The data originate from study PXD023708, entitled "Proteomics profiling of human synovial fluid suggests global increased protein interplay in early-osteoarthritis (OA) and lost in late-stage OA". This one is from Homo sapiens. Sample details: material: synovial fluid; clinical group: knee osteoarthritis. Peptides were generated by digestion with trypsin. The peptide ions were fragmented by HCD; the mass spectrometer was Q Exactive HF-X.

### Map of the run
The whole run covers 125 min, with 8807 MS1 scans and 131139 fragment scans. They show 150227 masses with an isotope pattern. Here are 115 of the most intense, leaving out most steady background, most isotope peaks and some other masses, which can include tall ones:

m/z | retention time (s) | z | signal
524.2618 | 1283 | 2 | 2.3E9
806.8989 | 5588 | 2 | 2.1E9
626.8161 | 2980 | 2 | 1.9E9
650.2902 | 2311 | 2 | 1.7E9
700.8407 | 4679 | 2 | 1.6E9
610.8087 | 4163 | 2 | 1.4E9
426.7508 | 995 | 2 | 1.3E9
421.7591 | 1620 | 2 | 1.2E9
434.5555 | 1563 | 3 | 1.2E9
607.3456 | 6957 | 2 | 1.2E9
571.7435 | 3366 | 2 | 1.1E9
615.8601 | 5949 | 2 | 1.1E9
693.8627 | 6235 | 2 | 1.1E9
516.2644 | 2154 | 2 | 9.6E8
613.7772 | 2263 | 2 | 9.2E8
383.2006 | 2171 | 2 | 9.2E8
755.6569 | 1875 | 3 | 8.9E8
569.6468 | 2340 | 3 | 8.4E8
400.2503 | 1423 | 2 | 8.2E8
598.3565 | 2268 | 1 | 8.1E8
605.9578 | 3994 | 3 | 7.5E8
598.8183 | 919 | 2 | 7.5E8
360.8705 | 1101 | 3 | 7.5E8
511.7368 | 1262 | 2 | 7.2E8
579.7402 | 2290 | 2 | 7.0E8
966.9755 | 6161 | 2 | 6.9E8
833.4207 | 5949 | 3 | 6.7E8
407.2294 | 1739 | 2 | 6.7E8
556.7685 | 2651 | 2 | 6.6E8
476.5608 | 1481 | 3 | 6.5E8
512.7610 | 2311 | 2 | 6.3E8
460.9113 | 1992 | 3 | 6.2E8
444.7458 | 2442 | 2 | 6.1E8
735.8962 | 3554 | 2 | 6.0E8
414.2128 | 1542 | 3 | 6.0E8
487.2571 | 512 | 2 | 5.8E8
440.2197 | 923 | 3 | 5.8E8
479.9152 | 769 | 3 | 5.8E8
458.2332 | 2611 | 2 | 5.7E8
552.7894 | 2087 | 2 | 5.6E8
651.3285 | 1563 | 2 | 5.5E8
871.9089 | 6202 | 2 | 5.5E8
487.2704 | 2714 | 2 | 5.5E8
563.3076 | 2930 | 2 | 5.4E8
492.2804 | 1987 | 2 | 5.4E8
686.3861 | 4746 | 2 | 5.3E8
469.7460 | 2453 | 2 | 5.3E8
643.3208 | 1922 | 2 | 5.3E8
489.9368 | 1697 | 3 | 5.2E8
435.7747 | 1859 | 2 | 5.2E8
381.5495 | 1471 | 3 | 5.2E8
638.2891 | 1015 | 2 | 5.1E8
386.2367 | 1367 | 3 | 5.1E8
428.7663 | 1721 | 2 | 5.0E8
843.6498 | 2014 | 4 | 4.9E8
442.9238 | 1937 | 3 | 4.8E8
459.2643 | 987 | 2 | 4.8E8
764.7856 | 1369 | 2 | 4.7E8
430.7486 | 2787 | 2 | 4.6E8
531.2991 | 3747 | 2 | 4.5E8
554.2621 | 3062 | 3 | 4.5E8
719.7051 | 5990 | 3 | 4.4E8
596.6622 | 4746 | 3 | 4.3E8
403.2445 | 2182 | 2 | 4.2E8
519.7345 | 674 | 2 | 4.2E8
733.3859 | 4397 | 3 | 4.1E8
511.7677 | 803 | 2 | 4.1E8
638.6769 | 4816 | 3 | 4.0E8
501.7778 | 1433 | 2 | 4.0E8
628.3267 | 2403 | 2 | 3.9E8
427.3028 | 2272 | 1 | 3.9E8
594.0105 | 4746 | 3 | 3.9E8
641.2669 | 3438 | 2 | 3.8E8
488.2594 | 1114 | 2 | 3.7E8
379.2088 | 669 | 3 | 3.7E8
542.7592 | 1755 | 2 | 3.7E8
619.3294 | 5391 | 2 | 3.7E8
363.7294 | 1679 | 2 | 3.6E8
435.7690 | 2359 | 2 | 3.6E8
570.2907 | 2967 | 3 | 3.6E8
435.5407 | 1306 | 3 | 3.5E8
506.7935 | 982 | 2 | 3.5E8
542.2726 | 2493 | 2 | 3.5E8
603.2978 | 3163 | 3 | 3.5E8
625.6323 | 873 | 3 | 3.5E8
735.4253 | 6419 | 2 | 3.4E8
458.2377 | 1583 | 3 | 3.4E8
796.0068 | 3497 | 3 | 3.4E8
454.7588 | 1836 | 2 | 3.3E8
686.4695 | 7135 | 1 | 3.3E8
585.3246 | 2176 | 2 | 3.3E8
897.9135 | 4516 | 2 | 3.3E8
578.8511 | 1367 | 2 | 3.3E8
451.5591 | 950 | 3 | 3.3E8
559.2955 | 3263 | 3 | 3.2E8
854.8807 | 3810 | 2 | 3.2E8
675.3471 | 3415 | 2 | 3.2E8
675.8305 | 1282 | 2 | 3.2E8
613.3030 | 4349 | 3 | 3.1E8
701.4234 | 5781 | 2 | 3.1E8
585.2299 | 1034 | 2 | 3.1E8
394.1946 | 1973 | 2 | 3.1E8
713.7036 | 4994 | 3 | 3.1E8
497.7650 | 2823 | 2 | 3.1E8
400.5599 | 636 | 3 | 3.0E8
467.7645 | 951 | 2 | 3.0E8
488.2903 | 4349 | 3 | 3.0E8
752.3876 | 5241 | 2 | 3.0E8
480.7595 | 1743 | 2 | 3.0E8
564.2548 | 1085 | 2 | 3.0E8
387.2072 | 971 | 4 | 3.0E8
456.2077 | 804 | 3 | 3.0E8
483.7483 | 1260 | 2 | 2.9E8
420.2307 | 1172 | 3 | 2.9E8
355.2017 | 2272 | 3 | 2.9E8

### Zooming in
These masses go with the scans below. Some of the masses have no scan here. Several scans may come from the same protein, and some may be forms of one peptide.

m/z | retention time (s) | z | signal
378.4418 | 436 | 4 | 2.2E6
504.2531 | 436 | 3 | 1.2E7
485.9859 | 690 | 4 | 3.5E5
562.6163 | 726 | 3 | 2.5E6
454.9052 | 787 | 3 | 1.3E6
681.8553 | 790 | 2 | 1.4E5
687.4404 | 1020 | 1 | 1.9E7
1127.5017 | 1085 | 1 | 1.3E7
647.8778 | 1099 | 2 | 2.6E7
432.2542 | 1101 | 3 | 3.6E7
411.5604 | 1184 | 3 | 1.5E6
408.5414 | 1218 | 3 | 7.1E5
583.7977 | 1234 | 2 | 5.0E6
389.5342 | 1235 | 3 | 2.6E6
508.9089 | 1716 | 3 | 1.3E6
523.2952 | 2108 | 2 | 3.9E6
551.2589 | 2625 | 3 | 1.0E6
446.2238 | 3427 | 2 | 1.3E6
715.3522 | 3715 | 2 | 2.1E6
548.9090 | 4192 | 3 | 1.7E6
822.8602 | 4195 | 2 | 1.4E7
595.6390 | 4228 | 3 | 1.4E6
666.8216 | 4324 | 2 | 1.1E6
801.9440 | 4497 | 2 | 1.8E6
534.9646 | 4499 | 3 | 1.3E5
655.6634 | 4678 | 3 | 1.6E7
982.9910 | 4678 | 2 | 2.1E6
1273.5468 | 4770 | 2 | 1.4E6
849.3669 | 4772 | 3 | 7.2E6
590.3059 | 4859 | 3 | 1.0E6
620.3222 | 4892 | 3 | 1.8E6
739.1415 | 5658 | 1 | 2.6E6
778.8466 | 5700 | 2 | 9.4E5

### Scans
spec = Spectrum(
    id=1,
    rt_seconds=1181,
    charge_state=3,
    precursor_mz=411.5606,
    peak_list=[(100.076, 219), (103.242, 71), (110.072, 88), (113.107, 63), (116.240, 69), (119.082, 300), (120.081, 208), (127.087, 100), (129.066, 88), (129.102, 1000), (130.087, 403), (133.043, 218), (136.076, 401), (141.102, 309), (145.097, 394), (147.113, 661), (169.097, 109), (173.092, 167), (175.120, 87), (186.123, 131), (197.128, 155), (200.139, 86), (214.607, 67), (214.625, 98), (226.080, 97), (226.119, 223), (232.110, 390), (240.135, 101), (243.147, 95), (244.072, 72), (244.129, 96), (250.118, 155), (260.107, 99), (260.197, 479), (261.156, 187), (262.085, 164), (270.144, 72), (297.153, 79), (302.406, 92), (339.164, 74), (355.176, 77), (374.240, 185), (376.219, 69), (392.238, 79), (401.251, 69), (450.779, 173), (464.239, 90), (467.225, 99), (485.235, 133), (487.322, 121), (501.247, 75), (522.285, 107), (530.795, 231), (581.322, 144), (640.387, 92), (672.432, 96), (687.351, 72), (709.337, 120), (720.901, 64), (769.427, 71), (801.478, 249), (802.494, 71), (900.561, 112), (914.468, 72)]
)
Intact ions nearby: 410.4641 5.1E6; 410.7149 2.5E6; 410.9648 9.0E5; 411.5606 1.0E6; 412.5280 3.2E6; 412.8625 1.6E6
Peak identities: {"y1 +K": 147.113, "y2 +N": 261.156, "y3 +L": 374.240, "y4 +I": 487.322, "y5 +K[+57.0215]": 672.432, "y6 +E": 801.478, "y6²⁺": 401.251, "y7 +V": 900.561, "y7²⁺": 450.779, "y8²⁺ +C[+57.0215]": 530.795, "y9²⁺ +T": 581.322, "b2 +AT": 173.092, "y1-H2O": 129.102, "y1-NH3": 130.087, "y2-H2O": 243.147, "y2-NH3": 244.129, "y6-H2O²⁺": 392.238, "y8-NH3²⁺": 522.285, "a2": 145.097, "imm. C(cam)": 133.043}
Possible sequences:
#1 ATC[+57.0215]VEK[+57.0215]ILNK	more likely than not, 75%
Source protein: Serotransferrin (TF, Q29443, Bos taurus), a common contaminant, if the peptide is right

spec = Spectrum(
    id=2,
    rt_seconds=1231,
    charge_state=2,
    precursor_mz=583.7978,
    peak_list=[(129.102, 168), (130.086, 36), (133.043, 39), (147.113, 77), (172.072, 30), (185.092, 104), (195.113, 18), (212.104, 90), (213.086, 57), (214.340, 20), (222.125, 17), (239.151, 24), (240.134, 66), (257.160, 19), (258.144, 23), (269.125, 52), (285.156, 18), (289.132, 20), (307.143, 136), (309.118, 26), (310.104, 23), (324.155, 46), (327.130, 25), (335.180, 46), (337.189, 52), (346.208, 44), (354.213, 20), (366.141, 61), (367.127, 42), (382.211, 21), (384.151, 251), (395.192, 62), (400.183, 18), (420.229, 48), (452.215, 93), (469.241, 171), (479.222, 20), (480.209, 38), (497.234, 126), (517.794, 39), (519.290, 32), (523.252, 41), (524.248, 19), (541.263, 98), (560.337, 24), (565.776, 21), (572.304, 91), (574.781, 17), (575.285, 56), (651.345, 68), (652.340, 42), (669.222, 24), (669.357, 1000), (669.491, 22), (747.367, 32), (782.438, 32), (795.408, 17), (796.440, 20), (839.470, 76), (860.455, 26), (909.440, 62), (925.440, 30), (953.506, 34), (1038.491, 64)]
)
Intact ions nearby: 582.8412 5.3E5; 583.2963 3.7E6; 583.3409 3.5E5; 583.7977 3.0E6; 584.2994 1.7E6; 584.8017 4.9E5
Peak identities: {"y1 +K": 147.113, "y2 +C[+57.0215]": 307.143, "y3 +L": 420.229, "y4 +V": 519.290, "y6 +FE": 795.408, "y7 +N": 909.440, "y8 +E": 1038.491, "b2 +KE": 258.144, "b6": 747.367, "b7 +L": 860.455, "y1-H2O": 129.102, "y1-NH3": 130.086, "y2-H2O": 289.132, "b2-H2O": 240.134, "precursor-NH3²⁺": 575.285, "imm. C(cam)": 133.043}
Possible sequences:
#1 KENFEVLC[+57.0215]K	almost certain, 98%
Source protein: Serotransferrin (TF, Q29443, Bos taurus), a common contaminant
Looks chimeric with: DPNGLPPEAQK, charge 2, m/z 583.30; its peaks: b2 213.086, b3 327.130, y3 346.208, b4 384.151, b5 497.234, y5 572.304, y6 669.357, y7 782.438, y9 953.506

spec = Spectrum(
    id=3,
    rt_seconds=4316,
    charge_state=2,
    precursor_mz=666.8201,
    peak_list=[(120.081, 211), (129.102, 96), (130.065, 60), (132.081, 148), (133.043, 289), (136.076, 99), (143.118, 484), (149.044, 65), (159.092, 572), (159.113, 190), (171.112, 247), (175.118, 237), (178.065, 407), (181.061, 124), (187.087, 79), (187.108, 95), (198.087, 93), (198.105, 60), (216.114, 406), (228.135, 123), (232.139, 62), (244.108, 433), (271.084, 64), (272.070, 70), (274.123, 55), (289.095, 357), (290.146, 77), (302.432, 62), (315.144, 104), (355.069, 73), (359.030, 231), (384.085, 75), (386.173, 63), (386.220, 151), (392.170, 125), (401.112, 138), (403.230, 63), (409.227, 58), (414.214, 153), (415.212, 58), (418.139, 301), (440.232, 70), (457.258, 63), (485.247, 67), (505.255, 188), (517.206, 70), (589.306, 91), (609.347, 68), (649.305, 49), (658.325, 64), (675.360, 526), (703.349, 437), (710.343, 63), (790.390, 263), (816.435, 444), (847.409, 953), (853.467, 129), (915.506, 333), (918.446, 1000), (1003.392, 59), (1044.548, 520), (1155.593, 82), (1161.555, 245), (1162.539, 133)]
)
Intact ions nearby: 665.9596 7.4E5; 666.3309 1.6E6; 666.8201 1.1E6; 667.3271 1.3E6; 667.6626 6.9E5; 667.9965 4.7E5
Peak identities: {"y1 +R": 175.118, "y2 +D": 290.146, "y3 +L": 403.230, "y4 +W": 589.306, "y5 +N": 703.349, "y6 +I": 816.435, "y7 +V": 915.506, "y8 +E": 1044.548, "b2 +C[+57.0215]Q": 289.095, "b3 +E": 418.139, "b4 +V": 517.206, "b2-H2O": 271.084, "b2-NH3": 272.070, "b3-NH3": 401.112, "a1": 133.043, "internal-INW": 414.214, "imm. W": 159.092}
Possible sequences:
#1 C[+57.0215]QEVINWLDR	almost certain, 99%
Source protein: Heat shock-related 70 kDa protein 2 (HSPA2, P54652)

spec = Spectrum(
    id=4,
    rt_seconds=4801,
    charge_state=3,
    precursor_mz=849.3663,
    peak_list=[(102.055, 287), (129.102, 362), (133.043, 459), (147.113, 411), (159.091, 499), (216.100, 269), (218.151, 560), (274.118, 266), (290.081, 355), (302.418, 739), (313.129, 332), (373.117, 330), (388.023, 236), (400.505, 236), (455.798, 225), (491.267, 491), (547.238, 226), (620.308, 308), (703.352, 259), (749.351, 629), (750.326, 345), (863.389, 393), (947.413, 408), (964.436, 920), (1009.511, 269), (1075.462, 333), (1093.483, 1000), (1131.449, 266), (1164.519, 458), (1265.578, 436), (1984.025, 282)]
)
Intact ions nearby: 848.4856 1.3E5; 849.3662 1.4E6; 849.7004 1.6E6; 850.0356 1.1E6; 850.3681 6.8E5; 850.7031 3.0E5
Peak identities: {"y1 +K": 147.113, "y2 +A": 218.151, "y4 +C[+57.0215]I": 491.267, "y5 +E": 620.308, "y6 +E": 749.351, "y8 +NT": 964.436, "y9 +E": 1093.483, "y9²⁺": 547.238, "y10 +A": 1164.519, "y11 +T": 1265.578, "b2 +WS": 274.118, "b8": 750.326, "b9 +I": 863.389, "y1-H2O": 129.102, "y8-NH3": 947.413, "y9-H2O": 1075.462, "b3-H2O": 313.129, "internal-NT": 216.100, "internal-EC[+57.0215]": 290.081, "imm. E": 102.055, "imm. C(cam)": 133.043, "imm. W": 159.091}
Possible sequences:
#1 WSGFSGGAIEC[+57.0215]ETAENTEEC[+57.0215]IAK	almost certain, 98%
Source protein: Serotransferrin (TF, Q29443, Bos taurus), a common contaminant

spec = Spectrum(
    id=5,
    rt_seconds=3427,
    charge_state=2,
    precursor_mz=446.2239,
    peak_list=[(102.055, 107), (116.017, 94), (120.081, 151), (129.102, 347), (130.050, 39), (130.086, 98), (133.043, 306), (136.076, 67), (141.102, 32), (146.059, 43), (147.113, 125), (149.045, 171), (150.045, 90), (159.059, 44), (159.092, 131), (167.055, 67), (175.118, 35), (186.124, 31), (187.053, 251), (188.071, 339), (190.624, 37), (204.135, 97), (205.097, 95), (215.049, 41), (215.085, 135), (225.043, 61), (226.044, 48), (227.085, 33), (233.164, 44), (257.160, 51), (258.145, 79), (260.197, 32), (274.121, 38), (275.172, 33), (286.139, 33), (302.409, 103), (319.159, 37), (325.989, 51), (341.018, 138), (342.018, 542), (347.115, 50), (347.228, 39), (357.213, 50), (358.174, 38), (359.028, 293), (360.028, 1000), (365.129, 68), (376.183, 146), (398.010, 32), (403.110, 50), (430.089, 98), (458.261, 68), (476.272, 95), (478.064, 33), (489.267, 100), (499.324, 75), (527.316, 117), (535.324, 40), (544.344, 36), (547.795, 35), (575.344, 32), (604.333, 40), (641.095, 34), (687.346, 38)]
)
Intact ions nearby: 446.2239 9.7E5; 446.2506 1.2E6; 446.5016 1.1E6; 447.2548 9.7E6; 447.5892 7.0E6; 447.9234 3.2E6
Peak identities: none
Possible sequences: no peptide assigned

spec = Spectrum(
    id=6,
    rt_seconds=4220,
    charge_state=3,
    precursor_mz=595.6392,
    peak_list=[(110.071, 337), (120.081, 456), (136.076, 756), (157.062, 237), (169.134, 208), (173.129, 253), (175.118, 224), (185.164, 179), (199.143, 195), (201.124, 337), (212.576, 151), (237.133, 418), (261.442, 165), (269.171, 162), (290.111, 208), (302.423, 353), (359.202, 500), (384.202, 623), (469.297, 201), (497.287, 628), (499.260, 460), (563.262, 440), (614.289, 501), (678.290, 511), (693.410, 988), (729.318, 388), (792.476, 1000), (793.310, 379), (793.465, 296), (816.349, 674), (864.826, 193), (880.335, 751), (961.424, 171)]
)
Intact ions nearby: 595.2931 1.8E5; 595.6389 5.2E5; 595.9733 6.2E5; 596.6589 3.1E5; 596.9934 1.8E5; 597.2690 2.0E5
Peak identities: {"y1 +R": 175.118, "y3 +PS": 359.202, "y5 +GM[+15.9949]": 563.262, "y6 +N[+0.9840]": 678.290, "y7 +D": 793.310, "y8 +S": 880.335, "b2 +VH": 237.133, "b3 +F": 384.202, "b4 +L": 497.287, "b6 +PV": 693.410, "b7 +V": 792.476, "y5-CH4SO": 499.260, "y6-CH4SO": 614.289, "y7-CH4SO": 729.318, "y8-CH4SO": 816.349, "internal-IS-CO": 173.129, "internal-VV": 199.143, "internal-IS": 201.124, "imm. H": 110.071, "imm. F": 120.081}
Possible sequences:
#1 VHFLPVVISDN[+0.9840]GM[+15.9949]PSR	almost certain, 99%
Source protein: Cadherin-5 (CDH5, P33151)

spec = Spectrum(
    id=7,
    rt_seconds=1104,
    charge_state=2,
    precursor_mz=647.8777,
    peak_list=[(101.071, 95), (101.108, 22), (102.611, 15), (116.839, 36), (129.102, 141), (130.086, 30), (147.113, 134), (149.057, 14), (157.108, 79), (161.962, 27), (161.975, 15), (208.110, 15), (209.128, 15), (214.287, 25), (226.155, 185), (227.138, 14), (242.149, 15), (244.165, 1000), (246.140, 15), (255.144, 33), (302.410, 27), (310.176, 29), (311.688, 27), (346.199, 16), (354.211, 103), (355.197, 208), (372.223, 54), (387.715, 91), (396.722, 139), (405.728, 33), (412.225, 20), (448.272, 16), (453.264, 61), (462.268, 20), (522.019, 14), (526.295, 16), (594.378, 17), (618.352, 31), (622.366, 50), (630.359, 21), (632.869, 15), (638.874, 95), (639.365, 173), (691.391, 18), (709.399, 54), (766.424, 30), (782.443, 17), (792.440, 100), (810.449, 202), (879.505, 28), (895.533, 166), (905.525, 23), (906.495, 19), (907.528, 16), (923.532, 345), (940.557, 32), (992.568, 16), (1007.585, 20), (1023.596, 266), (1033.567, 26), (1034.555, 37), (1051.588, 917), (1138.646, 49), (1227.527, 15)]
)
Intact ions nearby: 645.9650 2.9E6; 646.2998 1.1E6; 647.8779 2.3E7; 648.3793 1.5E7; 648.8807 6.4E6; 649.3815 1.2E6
Peak identities: {"y1 +K": 147.113, "y2 +P": 244.165, "y3 +Q": 372.223, "y11": 1138.646, "b4": 412.225, "b6 +PI": 622.366, "b6²⁺": 311.688, "b7 +S": 709.399, "b8 +T": 810.449, "b8²⁺": 405.728, "b9 +I": 923.532, "b9²⁺": 462.268, "b10 +Q": 1051.588, "b10²⁺": 526.295, "y1-H2O": 129.102, "y1-NH3": 130.086, "y2-H2O": 226.155, "y2-NH3": 227.138, "y3-H2O": 354.211, "b7-H2O": 691.391, "b7-H2O²⁺": 346.199, "b8-H2O": 792.440, "b8-H2O²⁺": 396.722, "b9-H2O": 905.525, "b9-NH3": 906.495, "b9-H2O²⁺": 453.264, "b10-H2O": 1033.567, "b10-NH3": 1034.555, "a9": 895.533, "a10": 1023.596, "precursor-H2O²⁺": 638.874, "precursor-NH3²⁺": 639.365, "internal-IQ": 242.149, "imm. Q": 101.071, "imm. K": 101.108}
Possible sequences:
#1 RPASPISTIQPK	almost certain, 99%
Source protein: Complement component C8 gamma chain (C8G, P07360)

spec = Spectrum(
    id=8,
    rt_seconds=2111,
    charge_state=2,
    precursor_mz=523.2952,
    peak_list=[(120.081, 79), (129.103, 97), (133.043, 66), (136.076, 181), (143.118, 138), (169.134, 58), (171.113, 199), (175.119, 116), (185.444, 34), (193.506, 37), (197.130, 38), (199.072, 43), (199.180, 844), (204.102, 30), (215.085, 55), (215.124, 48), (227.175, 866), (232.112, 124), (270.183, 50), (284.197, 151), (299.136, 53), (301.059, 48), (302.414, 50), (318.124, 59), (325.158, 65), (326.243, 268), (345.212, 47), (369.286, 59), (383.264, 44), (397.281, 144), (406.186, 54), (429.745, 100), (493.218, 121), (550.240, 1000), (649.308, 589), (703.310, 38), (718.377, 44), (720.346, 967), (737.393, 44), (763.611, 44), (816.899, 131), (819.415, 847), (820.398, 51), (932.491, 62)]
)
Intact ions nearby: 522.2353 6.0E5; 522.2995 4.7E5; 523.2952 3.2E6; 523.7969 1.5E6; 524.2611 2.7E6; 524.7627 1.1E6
Peak identities: {"y1 +R": 175.119, "y3 +AC[+57.0215]": 406.186, "y4 +S": 493.218, "y5 +G": 550.240, "y6 +V": 649.308, "y6²⁺": 325.158, "y7 +A": 720.346, "y8 +V": 819.415, "y9 +L": 932.491, "b2 +LL": 227.175, "b3 +V": 326.243, "b4 +A": 397.281, "y2-NH3": 318.124, "a2": 199.180, "a4": 369.286, "internal-VA-CO": 143.118, "internal-VA": 171.113, "internal-VAV": 270.183, "internal-LVA": 284.197, "internal-LVAV": 383.264, "imm. C(cam)": 133.043}
Possible sequences:
#1 LLVAVGSAC[+57.0215]R	almost certain, 99%
Source protein: Complement component C8 gamma chain (C8G, P07360)

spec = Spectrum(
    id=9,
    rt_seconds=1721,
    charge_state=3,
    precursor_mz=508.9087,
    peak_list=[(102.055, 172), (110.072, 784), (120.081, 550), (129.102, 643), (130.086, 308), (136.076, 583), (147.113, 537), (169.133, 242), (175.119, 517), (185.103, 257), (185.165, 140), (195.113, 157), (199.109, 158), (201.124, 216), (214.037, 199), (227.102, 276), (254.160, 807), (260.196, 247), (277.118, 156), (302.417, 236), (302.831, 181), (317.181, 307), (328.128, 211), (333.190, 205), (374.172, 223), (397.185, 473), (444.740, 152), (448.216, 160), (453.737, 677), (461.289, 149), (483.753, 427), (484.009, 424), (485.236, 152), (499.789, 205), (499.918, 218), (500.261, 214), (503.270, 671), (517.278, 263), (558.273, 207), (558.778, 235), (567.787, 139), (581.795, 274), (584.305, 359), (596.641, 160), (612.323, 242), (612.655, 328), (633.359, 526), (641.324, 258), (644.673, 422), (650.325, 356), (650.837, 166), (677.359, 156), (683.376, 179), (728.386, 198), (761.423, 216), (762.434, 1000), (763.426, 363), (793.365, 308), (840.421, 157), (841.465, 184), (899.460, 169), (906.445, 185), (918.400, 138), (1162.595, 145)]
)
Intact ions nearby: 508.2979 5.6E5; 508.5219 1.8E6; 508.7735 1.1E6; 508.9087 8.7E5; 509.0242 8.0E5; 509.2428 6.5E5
Peak identities: {"y1 +R": 175.119, "y3 +GT": 333.190, "y4 +D": 448.216, "y6 +C[+57.0215]K[+57.0215]": 793.365, "y6²⁺": 397.185, "y7 +L": 906.445, "y8²⁺ +V": 503.270, "y9²⁺ +E": 567.787, "y10²⁺ +F": 641.324, "y9-H2O²⁺": 558.778, "a1": 102.055, "imm. F": 120.081}
Possible sequences:
#1 ENFEVLC[+57.0215]K[+57.0215]DGTR	more likely than not, 75%
Source protein: Serotransferrin (TF, Q29443, Bos taurus), a common contaminant, if the peptide is right

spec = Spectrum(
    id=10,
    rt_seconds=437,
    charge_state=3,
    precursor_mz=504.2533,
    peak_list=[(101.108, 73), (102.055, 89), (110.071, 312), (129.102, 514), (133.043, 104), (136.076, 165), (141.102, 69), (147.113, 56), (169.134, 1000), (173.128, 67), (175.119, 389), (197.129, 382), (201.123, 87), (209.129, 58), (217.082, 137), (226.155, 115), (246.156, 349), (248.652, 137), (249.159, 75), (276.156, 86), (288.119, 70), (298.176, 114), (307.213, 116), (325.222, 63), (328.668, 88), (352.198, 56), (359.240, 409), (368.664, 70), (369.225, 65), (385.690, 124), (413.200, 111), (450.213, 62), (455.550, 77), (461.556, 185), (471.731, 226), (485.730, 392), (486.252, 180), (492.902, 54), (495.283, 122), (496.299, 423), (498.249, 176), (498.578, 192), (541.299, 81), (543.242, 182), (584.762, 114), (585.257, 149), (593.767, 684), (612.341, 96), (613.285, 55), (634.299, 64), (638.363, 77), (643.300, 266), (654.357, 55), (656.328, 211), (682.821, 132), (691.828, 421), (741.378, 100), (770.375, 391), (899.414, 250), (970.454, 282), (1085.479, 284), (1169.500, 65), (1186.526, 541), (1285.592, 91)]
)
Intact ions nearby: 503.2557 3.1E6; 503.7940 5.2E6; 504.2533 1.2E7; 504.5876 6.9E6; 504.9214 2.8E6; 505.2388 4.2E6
Peak identities: {"y1 +R": 175.119, "y2 +A": 246.156, "y3 +L": 359.240, "y4 +H": 496.299, "y4²⁺": 248.652, "y5 +C[+57.0215]": 656.328, "y5²⁺": 328.668, "y6 +N": 770.375, "y6²⁺": 385.690, "y7 +E": 899.414, "y7²⁺": 450.213, "y8 +A": 970.454, "y8²⁺": 485.730, "y9 +D": 1085.479, "y9²⁺": 543.242, "y10 +T": 1186.526, "y10²⁺": 593.767, "y11 +V": 1285.592, "y11²⁺": 643.300, "y12²⁺ +P": 691.828, "y12³⁺": 461.556, "b2 +KP": 226.155, "b3 +V": 325.222, "b5 +TD": 541.299, "b7 +AE": 741.378, "y10-NH3": 1169.500, "y10-H2O²⁺": 584.762, "y10-NH3²⁺": 585.257, "y11-H2O²⁺": 634.299, "y12-H2O²⁺": 682.821, "b2-NH3": 209.129, "b3-H2O": 307.213, "a1": 101.108, "precursor-H2O³⁺": 498.249, "precursor-NH3³⁺": 498.578, "internal-PV-CO": 169.134, "internal-VT-CO": 173.128, "internal-PV": 197.129, "internal-VT": 201.123, "internal-TD": 217.082, "internal-TDA": 288.119, "internal-PVT": 298.176, "internal-PVTD": 413.200, "internal-PVTDAE": 613.285, "imm. E": 102.055, "imm. H": 110.071, "imm. C(cam)": 133.043}
Possible sequences:
#1 KPVTDAENC[+57.0215]HLAR	almost certain, 99%
Source protein: Serotransferrin (TF, Q29443, Bos taurus), a common contaminant

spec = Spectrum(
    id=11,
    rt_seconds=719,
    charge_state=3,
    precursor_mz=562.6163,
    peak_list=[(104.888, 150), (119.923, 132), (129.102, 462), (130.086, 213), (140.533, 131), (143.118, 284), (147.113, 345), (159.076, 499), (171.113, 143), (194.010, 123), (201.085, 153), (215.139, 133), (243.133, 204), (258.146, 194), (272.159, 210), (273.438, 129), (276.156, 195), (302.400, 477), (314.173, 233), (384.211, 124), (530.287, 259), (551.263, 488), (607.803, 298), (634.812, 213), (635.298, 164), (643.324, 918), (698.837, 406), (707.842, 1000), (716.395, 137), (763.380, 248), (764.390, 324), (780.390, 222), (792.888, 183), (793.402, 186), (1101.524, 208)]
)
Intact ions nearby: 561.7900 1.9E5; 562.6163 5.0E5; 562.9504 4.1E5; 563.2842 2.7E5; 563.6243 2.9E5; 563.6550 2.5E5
Peak identities: {"y1 +K": 147.113, "y2 +E": 276.156, "y5 +ETE": 635.298, "y6 +K": 763.380, "y9 +SNH": 1101.524, "y9²⁺": 551.263, "y10²⁺ +I": 607.803, "y11²⁺ +A": 643.324, "y12²⁺ +E": 707.842, "y13²⁺ +L": 764.390, "y14²⁺ +G": 792.888, "b2 +TG": 159.076, "b3 +L": 272.159, "y1-H2O": 129.102, "y1-NH3": 130.086, "y2-H2O": 258.146, "y11-NH3²⁺": 634.812, "y12-H2O²⁺": 698.837, "internal-GL-CO": 143.118, "internal-GL": 171.113, "internal-EA": 201.085, "internal-LE-CO": 215.139, "internal-LE": 243.133, "internal-LEA": 314.173}
Possible sequences:
#1 TGLEAISNHKETEEK	almost certain, 99%
Source protein: SPARC-like protein 1 (SPARCL1, Q14515)

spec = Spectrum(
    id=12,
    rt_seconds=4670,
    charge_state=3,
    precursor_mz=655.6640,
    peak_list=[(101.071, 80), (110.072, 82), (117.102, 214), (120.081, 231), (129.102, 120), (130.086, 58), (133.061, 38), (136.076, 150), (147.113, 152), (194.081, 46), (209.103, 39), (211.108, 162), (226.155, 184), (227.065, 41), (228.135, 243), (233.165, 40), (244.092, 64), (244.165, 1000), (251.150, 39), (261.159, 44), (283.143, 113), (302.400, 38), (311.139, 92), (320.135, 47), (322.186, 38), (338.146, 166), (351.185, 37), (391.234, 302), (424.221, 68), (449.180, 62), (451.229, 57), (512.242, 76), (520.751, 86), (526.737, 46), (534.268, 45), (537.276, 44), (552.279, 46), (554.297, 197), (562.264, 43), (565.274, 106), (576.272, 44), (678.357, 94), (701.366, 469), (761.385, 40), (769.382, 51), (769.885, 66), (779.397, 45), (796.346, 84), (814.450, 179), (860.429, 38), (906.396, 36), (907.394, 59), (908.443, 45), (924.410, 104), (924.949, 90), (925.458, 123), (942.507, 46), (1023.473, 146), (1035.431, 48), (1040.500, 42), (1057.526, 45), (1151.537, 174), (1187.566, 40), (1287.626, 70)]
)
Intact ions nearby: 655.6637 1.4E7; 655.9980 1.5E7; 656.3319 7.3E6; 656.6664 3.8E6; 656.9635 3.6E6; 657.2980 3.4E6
Peak identities: {"y1 +K": 147.113, "y2 +P": 244.165, "y3 +F": 391.234, "y4 +Y": 554.297, "y5 +F": 701.366, "y5²⁺": 351.185, "y6 +I": 814.450, "y7 +Q": 942.507, "y8 +D": 1057.526, "y10 +TE": 1287.626, "y12²⁺ +HL": 769.382, "b2 +VQ": 228.135, "b5 +EAH": 565.274, "b5²⁺": 283.143, "b6 +L": 678.357, "b7 +T": 779.397, "b8 +E": 908.443, "b9 +D": 1023.473, "b9²⁺": 512.242, "b10 +Q": 1151.537, "b10²⁺": 576.272, "y1-H2O": 129.102, "y1-NH3": 130.086, "y2-H2O": 226.155, "y4-NH3": 537.276, "y8-NH3": 1040.500, "y14-H2O²⁺": 860.429, "y15-NH3²⁺": 924.949, "b2-NH3": 211.108, "b7-H2O": 761.385, "internal-AH": 209.103, "internal-IF-CO": 233.165, "internal-DQ": 244.092, "internal-HL": 251.150, "internal-IF": 261.159, "internal-FY": 311.139, "internal-EAH-H2O": 320.135, "internal-AHL": 322.186, "internal-EAH": 338.146, "internal-IFY": 424.221, "internal-EAHL": 451.229, "internal-QIFY": 552.279, "imm. Q": 101.071, "imm. H": 110.072, "imm. F": 120.081, "imm. Y": 136.076, "y12²⁺ isotope": 769.885, "y15-NH3²⁺ isotope": 925.458}
Possible sequences:
#1 VQEAHLTEDQIFYFPK	almost certain, 99%
Source protein: Complement component C8 gamma chain (C8G, P07360)

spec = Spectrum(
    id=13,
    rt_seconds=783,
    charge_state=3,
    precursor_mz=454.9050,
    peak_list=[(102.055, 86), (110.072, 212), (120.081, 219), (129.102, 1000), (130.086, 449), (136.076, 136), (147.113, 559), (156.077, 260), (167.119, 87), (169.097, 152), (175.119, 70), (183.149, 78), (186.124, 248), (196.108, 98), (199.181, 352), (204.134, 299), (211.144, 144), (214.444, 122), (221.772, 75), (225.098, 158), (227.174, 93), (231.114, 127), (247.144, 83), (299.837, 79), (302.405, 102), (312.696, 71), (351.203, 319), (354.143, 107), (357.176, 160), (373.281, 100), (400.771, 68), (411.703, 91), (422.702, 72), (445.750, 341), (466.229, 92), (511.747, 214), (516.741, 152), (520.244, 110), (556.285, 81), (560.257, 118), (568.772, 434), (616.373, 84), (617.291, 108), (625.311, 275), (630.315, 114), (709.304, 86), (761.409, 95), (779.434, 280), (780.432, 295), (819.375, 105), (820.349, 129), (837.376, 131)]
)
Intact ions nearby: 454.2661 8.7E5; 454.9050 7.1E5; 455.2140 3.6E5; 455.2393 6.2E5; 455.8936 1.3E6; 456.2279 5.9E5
Peak identities: {"y1 +K": 147.113, "y2 +G": 204.134, "y3 +F": 351.203, "y4 +D": 466.229, "y6 +QD": 709.304, "y7 +Q": 837.376, "y8²⁺ +K[+57.0215]": 511.747, "y9²⁺ +N": 568.772, "y10²⁺ +L": 625.311, "b2 +IL": 227.174, "y1-H2O": 129.102, "y1-NH3": 130.086, "y2-H2O": 186.124, "y7-NH3": 820.349, "y9-NH3²⁺": 560.257, "a2": 199.181, "internal-NK[+57.0215]QQ": 556.285, "imm. F": 120.081}
Possible sequences:
#1 ILNK[+57.0215]QQDDFGK	highly likely, 90%
Source protein: Serotransferrin (TF, Q29443, Bos taurus), a common contaminant

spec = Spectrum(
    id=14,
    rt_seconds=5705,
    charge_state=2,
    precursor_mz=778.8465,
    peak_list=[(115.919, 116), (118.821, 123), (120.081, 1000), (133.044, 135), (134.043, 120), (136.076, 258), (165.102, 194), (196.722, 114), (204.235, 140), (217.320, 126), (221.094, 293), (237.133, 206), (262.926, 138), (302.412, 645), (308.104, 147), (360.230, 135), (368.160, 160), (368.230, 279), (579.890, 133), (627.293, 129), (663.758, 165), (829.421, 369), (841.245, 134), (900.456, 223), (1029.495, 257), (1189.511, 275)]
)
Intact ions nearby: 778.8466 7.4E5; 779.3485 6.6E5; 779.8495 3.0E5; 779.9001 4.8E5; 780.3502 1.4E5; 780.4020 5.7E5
Peak identities: {"y3 +HVL": 368.230, "y7": 829.421, "y8 +A": 900.456, "y9 +E": 1029.495, "y10 +C[+57.0215]": 1189.511, "b2 +YG": 221.094, "b3 +F": 368.160, "b11²⁺": 663.758, "internal-HV": 237.133, "internal-FC[+57.0215]": 308.104, "imm. F": 120.081, "imm. C(cam)": 133.044, "imm. Y": 136.076}
Possible sequences:
#1 YGFC[+57.0215]EAADQFHVL	almost certain, 99%
Source protein: Complement component C8 gamma chain (C8G, P07360)

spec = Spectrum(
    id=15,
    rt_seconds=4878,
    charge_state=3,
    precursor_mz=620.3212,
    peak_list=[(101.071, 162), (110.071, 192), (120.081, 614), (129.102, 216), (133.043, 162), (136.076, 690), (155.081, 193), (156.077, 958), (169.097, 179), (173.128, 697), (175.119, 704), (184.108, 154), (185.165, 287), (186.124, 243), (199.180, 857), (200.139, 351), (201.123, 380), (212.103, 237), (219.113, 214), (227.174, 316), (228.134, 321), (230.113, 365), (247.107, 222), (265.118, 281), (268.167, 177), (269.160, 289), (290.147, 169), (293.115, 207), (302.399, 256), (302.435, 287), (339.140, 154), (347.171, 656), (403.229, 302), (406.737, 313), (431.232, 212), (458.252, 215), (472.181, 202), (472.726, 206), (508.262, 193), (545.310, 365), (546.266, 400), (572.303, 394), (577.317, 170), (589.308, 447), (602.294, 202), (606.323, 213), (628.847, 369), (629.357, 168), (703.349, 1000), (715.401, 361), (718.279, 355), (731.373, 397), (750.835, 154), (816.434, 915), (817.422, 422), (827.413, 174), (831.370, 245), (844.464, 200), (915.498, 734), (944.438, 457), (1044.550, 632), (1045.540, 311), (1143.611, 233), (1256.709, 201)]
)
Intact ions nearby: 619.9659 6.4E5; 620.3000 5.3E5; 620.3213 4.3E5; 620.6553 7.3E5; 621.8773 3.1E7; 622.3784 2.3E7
Compared with scan 3, this peptide measures about 526.32 Da heavier. The peaks in common include that scan's y1, y2, y3, y4, y5, y6, y7 and y8. Shifted by that mass: that scan's b3 to 944.438 (b7 here).
Peak identities: {"y1 +R": 175.119, "y2 +D": 290.147, "y3 +L": 403.229, "y4 +W": 589.308, "y5 +N": 703.349, "y6 +I": 816.434, "y7 +V": 915.498, "y7²⁺": 458.252, "y8 +E": 1044.550, "b2 +IL": 227.174, "b7": 944.438, "b7²⁺": 472.726, "a2": 199.180, "imm. Q": 101.071, "imm. C(cam)": 133.043}
Possible sequences:
#1 ILDK[+57.0215]C[+57.0215]QEVINWLDR	more likely than not, 65%
#2 ILD[+57.0215]KC[+57.0215]QEVINWLDR	less likely, 5%
The site of the modification is ambiguous.
Source protein: Heat shock-related 70 kDa protein 2 (HSPA2, P54652), if the peptide is right

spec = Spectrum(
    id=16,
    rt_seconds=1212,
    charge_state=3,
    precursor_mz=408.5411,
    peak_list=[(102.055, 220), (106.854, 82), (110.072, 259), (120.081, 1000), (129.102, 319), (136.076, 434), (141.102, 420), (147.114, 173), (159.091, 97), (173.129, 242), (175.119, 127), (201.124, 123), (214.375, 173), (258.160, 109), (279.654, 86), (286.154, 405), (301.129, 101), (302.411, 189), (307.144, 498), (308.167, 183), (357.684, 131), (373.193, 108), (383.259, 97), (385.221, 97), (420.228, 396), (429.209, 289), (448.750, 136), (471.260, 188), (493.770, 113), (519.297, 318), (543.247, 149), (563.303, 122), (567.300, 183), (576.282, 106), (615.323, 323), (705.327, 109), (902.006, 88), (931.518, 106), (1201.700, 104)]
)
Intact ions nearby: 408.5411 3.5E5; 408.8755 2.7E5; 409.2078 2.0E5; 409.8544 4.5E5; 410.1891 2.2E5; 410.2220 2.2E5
Peak identities: {"y1 +K": 147.114, "y2 +C[+57.0215]": 307.144, "y3 +L": 420.228, "y4 +V": 519.297, "b3 +K[+57.0215]EN": 429.209, "b4 +F": 576.282, "b5 +E": 705.327, "y1-H2O": 129.102, "internal-VLC[+57.0215]": 373.193, "imm. E": 102.055, "imm. F": 120.081}
Possible sequences:
#1 K[+57.0215]ENFEVLC[+57.0215]K	about even, 45%
#2 KE[+57.0215]NFEVLC[+57.0215]K	less likely, 15%
#3 [+57.0215]-KENFEVLC[+57.0215]K	less likely, 10%
The site of the modification is ambiguous.
Source protein: Serotransferrin (TF, Q29443, Bos taurus), a common contaminant, if the peptide is right

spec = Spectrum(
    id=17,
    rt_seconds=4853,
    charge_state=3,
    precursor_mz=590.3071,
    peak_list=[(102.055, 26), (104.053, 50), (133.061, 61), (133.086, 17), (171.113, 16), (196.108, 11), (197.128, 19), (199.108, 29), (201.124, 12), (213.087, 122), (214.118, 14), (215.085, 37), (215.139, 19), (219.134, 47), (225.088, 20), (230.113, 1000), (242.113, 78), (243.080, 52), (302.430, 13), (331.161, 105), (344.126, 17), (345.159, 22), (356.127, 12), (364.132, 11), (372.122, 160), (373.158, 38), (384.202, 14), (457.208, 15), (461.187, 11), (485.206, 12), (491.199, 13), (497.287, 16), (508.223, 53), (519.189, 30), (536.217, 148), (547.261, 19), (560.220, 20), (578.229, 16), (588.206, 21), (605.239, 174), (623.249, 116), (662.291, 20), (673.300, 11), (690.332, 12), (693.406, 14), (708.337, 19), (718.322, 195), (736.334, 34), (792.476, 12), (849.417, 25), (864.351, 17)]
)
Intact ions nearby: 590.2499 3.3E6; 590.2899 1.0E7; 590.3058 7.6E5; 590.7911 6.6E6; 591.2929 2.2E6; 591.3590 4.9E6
Relative to scan 6, the neutral mass is about 16.00 Da lighter. Recurring here: scan 6's b3, b4, b6 and b7. Moved by the same mass: that scan's y5 to 547.261, y6 to 662.291, y8 to 864.351.
Peak identities: {"y5": 547.261, "y6 +N[+0.9840]": 662.291, "y8 +SD": 864.351, "b3 +VHF": 384.202, "b4 +L": 497.287, "b6 +PV": 693.406, "b7 +V": 792.476, "imm. M": 104.053}
Possible sequences:
#1 VHFLPVVISDN[+0.9840]GMPSR	highly likely, 85%
Source protein: Cadherin-5 (CDH5, P33151)

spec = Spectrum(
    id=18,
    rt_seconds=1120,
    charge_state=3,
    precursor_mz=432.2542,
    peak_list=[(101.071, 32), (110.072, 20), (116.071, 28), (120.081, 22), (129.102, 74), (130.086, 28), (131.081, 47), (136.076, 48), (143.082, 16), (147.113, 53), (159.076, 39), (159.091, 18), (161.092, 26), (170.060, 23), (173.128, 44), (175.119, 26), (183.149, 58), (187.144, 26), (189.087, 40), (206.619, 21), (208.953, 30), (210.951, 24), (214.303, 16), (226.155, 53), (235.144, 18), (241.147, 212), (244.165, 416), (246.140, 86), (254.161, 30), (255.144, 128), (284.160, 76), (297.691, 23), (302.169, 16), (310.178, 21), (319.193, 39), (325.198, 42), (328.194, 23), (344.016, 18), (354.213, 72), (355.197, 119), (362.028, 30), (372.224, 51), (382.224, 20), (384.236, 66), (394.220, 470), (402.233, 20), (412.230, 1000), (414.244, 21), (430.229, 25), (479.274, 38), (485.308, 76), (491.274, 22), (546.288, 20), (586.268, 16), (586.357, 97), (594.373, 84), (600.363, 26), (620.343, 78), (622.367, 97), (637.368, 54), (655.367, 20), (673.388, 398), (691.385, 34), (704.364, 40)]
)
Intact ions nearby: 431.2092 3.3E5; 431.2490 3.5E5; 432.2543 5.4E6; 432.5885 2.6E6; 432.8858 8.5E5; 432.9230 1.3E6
The same neutral mass as scan 7, in a different charge state and at about the same time. Recurring here: scan 7's b4, b6, y1, y2 and y3.
Peak identities: {"y1 +K": 147.113, "y2 +P": 244.165, "y3 +Q": 372.224, "y4 +I": 485.308, "y5 +T": 586.357, "y6 +S": 673.388, "b2 +RP": 254.161, "b3 +A": 325.198, "b4 +S": 412.230, "b4²⁺": 206.619, "b5²⁺ +P": 255.144, "b6 +I": 622.367, "y1-H2O": 129.102, "y1-NH3": 130.086, "y2-H2O": 226.155, "y3-H2O": 354.213, "y6-H2O²⁺": 328.194, "b4-H2O": 394.220, "b5-H2O": 491.274, "b5-H2O²⁺": 246.140, "b7-H2O": 691.385, "a4": 384.236, "a6": 594.373, "internal-AS-CO": 131.081, "internal-AS": 159.076, "internal-ST-CO": 161.092, "internal-ST": 189.087, "internal-IST-H2O": 284.160, "internal-IST": 302.169, "internal-STIQ": 430.229, "imm. Q": 101.071}
Possible sequences:
#1 RPASPISTIQPK	almost certain, 99%
Source protein: Complement component C8 gamma chain (C8G, P07360)

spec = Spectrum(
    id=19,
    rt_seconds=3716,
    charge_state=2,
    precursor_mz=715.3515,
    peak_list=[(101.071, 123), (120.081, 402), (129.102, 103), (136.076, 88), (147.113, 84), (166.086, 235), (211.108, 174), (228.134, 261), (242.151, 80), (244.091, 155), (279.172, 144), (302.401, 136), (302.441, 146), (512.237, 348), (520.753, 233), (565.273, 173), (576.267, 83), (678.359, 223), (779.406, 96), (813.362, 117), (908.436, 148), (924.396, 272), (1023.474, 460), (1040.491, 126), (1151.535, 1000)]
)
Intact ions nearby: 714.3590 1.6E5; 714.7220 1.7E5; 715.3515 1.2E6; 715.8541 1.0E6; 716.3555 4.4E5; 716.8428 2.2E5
Against scan 12, this peptide measures about 535.28 Da lighter. The peaks in common include scan 12's b5, b6, b7, b8, b9, b9²⁺, b10 and b10²⁺. Shifted by that mass: scan 12's y5 to 166.086 (y1 here), y6 to 279.172 (y2 here).
Peak identities: {"y1 +F": 166.086, "y2 +I": 279.172, "b2 +VQ": 228.134, "b5 +EAH": 565.273, "b6 +L": 678.359, "b7 +T": 779.406, "b8 +E": 908.436, "b9 +D": 1023.474, "b9²⁺": 512.237, "b10 +Q": 1151.535, "b10²⁺": 576.267, "b2-NH3": 211.108, "internal-QI": 242.151, "internal-DQ": 244.091, "imm. Q": 101.071, "imm. F": 120.081}
Possible sequences:
#1 VQEAHLTEDQIF	almost certain, 99%
Source protein: Complement component C8 gamma chain (C8G, P07360)

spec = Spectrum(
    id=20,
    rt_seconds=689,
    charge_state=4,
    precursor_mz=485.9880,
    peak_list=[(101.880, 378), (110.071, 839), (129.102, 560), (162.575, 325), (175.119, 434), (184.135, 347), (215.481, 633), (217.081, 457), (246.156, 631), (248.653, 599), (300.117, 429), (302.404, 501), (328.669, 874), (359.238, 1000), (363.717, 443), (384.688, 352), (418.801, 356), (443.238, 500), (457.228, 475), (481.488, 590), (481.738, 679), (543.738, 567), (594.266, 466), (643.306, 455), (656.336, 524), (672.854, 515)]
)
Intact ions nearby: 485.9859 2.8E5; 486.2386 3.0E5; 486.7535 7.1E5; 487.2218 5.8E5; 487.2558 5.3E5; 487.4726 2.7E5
Compared with scan 10, the neutral mass is about 430.18 Da heavier. Recurring here: that scan's y1, y2, y3, y4²⁺, y5 and y5²⁺.
Peak identities: {"y1 +R": 175.119, "y2 +A": 246.156, "y3 +L": 359.238, "y4²⁺ +H": 248.653, "y5 +C[+57.0215]": 656.336, "y5²⁺": 328.669, "y9²⁺": 543.738, "y10²⁺ +T": 594.266, "y16⁴⁺": 457.228, "b12²⁺": 643.306, "precursor-H2O⁴⁺": 481.488, "precursor-NH3⁴⁺": 481.738, "internal-TD": 217.081, "imm. H": 110.071}
Possible sequences:
#1 DGTRKPVTDAEN[+0.9840]C[+57.0215]HLAR	highly likely, 85%
Source protein: Serotransferrin (TF, Q29443, Bos taurus), a common contaminant

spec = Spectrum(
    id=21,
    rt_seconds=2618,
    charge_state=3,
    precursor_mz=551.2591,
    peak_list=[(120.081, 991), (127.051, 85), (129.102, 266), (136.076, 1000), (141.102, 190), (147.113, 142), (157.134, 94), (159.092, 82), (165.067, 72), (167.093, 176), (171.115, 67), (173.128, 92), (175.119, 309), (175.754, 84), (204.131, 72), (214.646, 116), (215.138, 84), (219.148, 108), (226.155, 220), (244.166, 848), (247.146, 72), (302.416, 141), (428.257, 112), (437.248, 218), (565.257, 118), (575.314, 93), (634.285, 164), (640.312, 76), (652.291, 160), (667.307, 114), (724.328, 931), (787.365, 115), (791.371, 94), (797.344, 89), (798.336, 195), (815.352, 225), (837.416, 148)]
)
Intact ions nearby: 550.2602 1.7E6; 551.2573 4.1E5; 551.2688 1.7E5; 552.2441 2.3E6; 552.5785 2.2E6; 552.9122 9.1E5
Peak identities: {"y1 +R": 175.119, "y3 +YV": 437.248, "y5 +DD": 667.307, "y6 +G": 724.328, "y7 +L": 837.416, "b4": 565.257, "b5 +S": 652.291, "b6 +Y": 815.352, "b5-H2O": 634.285, "b6-H2O": 797.344, "b6-NH3": 798.336, "a6": 787.365, "imm. Y": 136.076}
Possible sequences:
#1 KTYD[+57.0215]SYLGDDYVR	less likely, 35%
#2 K[+57.0215]TYDSYLGDDYVR	less likely, 30%
#3 [+57.0215]-KTYDSYLGDDYVR	less likely, 5%
The site of the modification is ambiguous.
Source protein: Serotransferrin (TF, Q29443, Bos taurus), a common contaminant, if the peptide is right

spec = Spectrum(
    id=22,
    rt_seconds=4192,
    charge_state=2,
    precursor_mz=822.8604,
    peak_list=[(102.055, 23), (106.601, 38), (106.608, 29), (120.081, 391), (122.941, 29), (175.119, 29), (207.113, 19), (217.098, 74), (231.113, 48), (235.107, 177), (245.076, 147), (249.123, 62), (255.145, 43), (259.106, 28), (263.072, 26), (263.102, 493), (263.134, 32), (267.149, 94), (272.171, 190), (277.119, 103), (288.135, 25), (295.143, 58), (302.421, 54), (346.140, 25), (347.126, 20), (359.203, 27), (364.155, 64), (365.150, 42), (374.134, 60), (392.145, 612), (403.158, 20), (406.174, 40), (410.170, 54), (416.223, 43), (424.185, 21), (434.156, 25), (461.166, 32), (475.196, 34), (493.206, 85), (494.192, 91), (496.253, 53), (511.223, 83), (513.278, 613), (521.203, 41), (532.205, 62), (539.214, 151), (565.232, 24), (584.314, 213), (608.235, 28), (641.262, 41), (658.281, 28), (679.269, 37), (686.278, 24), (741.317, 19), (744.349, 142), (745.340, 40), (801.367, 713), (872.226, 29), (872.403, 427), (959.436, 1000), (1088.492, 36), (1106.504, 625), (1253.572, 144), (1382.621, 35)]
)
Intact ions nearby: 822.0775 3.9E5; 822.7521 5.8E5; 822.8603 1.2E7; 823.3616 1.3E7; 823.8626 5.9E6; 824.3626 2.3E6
Peak identities: {"y1 +R": 175.119, "y2 +P": 272.171, "y3 +S": 359.203, "y4 +G": 416.223, "y5 +P": 513.278, "y6 +A": 584.314, "y7 +C[+57.0215]": 744.349, "y8 +G": 801.367, "y9 +A": 872.403, "y10 +S": 959.436, "y11 +F": 1106.504, "y12 +F": 1253.572, "y13 +E": 1382.621, "b2 +FD": 263.102, "b3 +E": 392.145, "b4 +F": 539.214, "b5 +F": 686.278, "y2-NH3": 255.145, "y5-NH3": 496.253, "y11-H2O": 1088.492, "b3-H2O": 374.134, "b4-H2O": 521.203, "a2": 235.107, "internal-DE": 245.076, "internal-EF-CO": 249.123, "internal-EF-H2O": 259.106, "internal-FF-CO": 267.149, "internal-EF": 277.119, "internal-FF": 295.143, "internal-EFF-H2O": 406.174, "internal-EFF": 424.185, "imm. E": 102.055, "imm. F": 120.081}
Possible sequences:
#1 FDEFFSAGC[+57.0215]APGSPR	almost certain, 99%
Source protein: Serotransferrin (TF, Q29443, Bos taurus), a common contaminant

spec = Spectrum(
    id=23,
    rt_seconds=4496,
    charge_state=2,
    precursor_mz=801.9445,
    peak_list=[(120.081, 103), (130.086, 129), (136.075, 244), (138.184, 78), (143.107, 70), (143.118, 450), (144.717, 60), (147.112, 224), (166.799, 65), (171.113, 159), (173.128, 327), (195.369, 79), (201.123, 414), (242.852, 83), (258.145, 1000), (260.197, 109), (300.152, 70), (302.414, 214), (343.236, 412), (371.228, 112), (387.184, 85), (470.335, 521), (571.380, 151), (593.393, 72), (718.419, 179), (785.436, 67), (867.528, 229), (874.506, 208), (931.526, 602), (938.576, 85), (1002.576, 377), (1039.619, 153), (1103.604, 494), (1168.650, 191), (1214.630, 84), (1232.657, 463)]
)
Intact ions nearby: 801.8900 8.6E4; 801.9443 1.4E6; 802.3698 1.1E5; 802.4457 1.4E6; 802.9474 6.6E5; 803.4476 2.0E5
Peak identities: {"y1 +K": 147.112, "y2 +I": 260.197, "y4 +PL": 470.335, "y5 +T": 571.380, "y6 +M[+15.9949]": 718.419, "y8 +GV": 874.506, "y9 +G": 931.526, "y10 +A": 1002.576, "y11 +T": 1103.604, "y12 +E": 1232.657, "b2 +SL": 201.123, "b3 +G": 258.145, "b4 +I": 371.228, "y1-NH3": 130.086, "y9-CH4SO": 867.528, "y11-CH4SO": 1039.619, "y12-CH4SO": 1168.650, "y12-H2O": 1214.630, "a2": 173.128, "a4": 343.236, "internal-LG-CO": 143.118, "internal-LG": 171.113}
Possible sequences:
#1 SLGIETAGGVM[+15.9949]TPLIK	almost certain, 99%
Source protein: Heat shock-related 70 kDa protein 2 (HSPA2, P54652)

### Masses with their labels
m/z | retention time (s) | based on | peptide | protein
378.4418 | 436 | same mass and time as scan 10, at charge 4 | KPVTDAENC[+57.0215]HLAR | TF of Bos taurus, a contaminant
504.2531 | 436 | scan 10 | KPVTDAENC[+57.0215]HLAR | TF of Bos taurus, a contaminant
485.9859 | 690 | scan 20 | DGTRKPVTDAEN[+0.9840]C[+57.0215]HLAR | TF of Bos taurus, a contaminant
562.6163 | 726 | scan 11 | TGLEAISNHKETEEK | SPARCL1
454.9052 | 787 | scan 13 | ILNK[+57.0215]QQDDFGK | TF of Bos taurus, a contaminant
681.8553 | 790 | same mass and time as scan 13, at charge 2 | ILNK[+57.0215]QQDDFGK | TF of Bos taurus, a contaminant
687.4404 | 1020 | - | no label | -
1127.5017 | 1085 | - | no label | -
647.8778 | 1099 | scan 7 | RPASPISTIQPK | C8G
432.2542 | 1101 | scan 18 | RPASPISTIQPK | C8G
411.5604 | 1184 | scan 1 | ATC[+57.0215]VEK[+57.0215]ILNK (uncertain) | TF of Bos taurus, a contaminant, if the peptide is right
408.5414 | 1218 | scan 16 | K[+57.0215]ENFEVLC[+57.0215]K (only a guess) | TF of Bos taurus, a contaminant, if the peptide is right
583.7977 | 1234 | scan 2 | KENFEVLC[+57.0215]K | TF of Bos taurus, a contaminant
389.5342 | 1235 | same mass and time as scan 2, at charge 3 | KENFEVLC[+57.0215]K | TF of Bos taurus, a contaminant
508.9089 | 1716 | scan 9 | ENFEVLC[+57.0215]K[+57.0215]DGTR (uncertain) | TF of Bos taurus, a contaminant, if the peptide is right
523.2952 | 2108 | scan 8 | LLVAVGSAC[+57.0215]R | C8G
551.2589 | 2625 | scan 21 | KTYD[+57.0215]SYLGDDYVR (only a guess) | TF of Bos taurus, a contaminant, if the peptide is right
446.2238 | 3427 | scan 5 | no label | -
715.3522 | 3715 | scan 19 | VQEAHLTEDQIF | C8G
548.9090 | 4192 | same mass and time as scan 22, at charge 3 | FDEFFSAGC[+57.0215]APGSPR | TF of Bos taurus, a contaminant
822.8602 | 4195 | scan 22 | FDEFFSAGC[+57.0215]APGSPR | TF of Bos taurus, a contaminant
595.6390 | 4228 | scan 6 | VHFLPVVISDN[+0.9840]GM[+15.9949]PSR | CDH5
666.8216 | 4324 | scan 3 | C[+57.0215]QEVINWLDR | HSPA2
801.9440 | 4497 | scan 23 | SLGIETAGGVM[+15.9949]TPLIK | HSPA2
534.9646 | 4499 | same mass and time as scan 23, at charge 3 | SLGIETAGGVM[+15.9949]TPLIK | HSPA2
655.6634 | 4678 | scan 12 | VQEAHLTEDQIFYFPK | C8G
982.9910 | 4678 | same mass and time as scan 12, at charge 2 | VQEAHLTEDQIFYFPK | C8G
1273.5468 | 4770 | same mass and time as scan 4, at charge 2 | WSGFSGGAIEC[+57.0215]ETAENTEEC[+57.0215]IAK | TF of Bos taurus, a contaminant
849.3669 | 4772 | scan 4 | WSGFSGGAIEC[+57.0215]ETAENTEEC[+57.0215]IAK | TF of Bos taurus, a contaminant
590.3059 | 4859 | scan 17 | VHFLPVVISDN[+0.9840]GMPSR | CDH5
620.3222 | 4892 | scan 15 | ILDK[+57.0215]C[+57.0215]QEVINWLDR (uncertain) | HSPA2, if the peptide is right
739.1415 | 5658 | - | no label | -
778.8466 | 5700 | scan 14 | YGFC[+57.0215]EAADQFHVL | C8G

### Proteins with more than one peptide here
- Scans 2, 4, 10, 13, 20 and 22: 6 peptides of Serotransferrin (TF, Q29443, Bos taurus), a common contaminant. These scans cover residues 380-402, 499-513, 582-607 and 626-636 of its 704 residues. Scans 1, 9, 16 and 21 may belong here too.
- Scans 3 and 23: 2 peptides of Heat shock-related 70 kDa protein 2 (HSPA2, P54652). These scans cover residues 403-418 and 577-586 of its 639 residues. Scan 15 may belong here too.
- Scans 7, 8, 12, 14, 18 and 19: 5 peptides of Complement component C8 gamma chain (C8G, P07360). These scans cover residues 28-39, 52-61 and 169-197 of its 202 residues.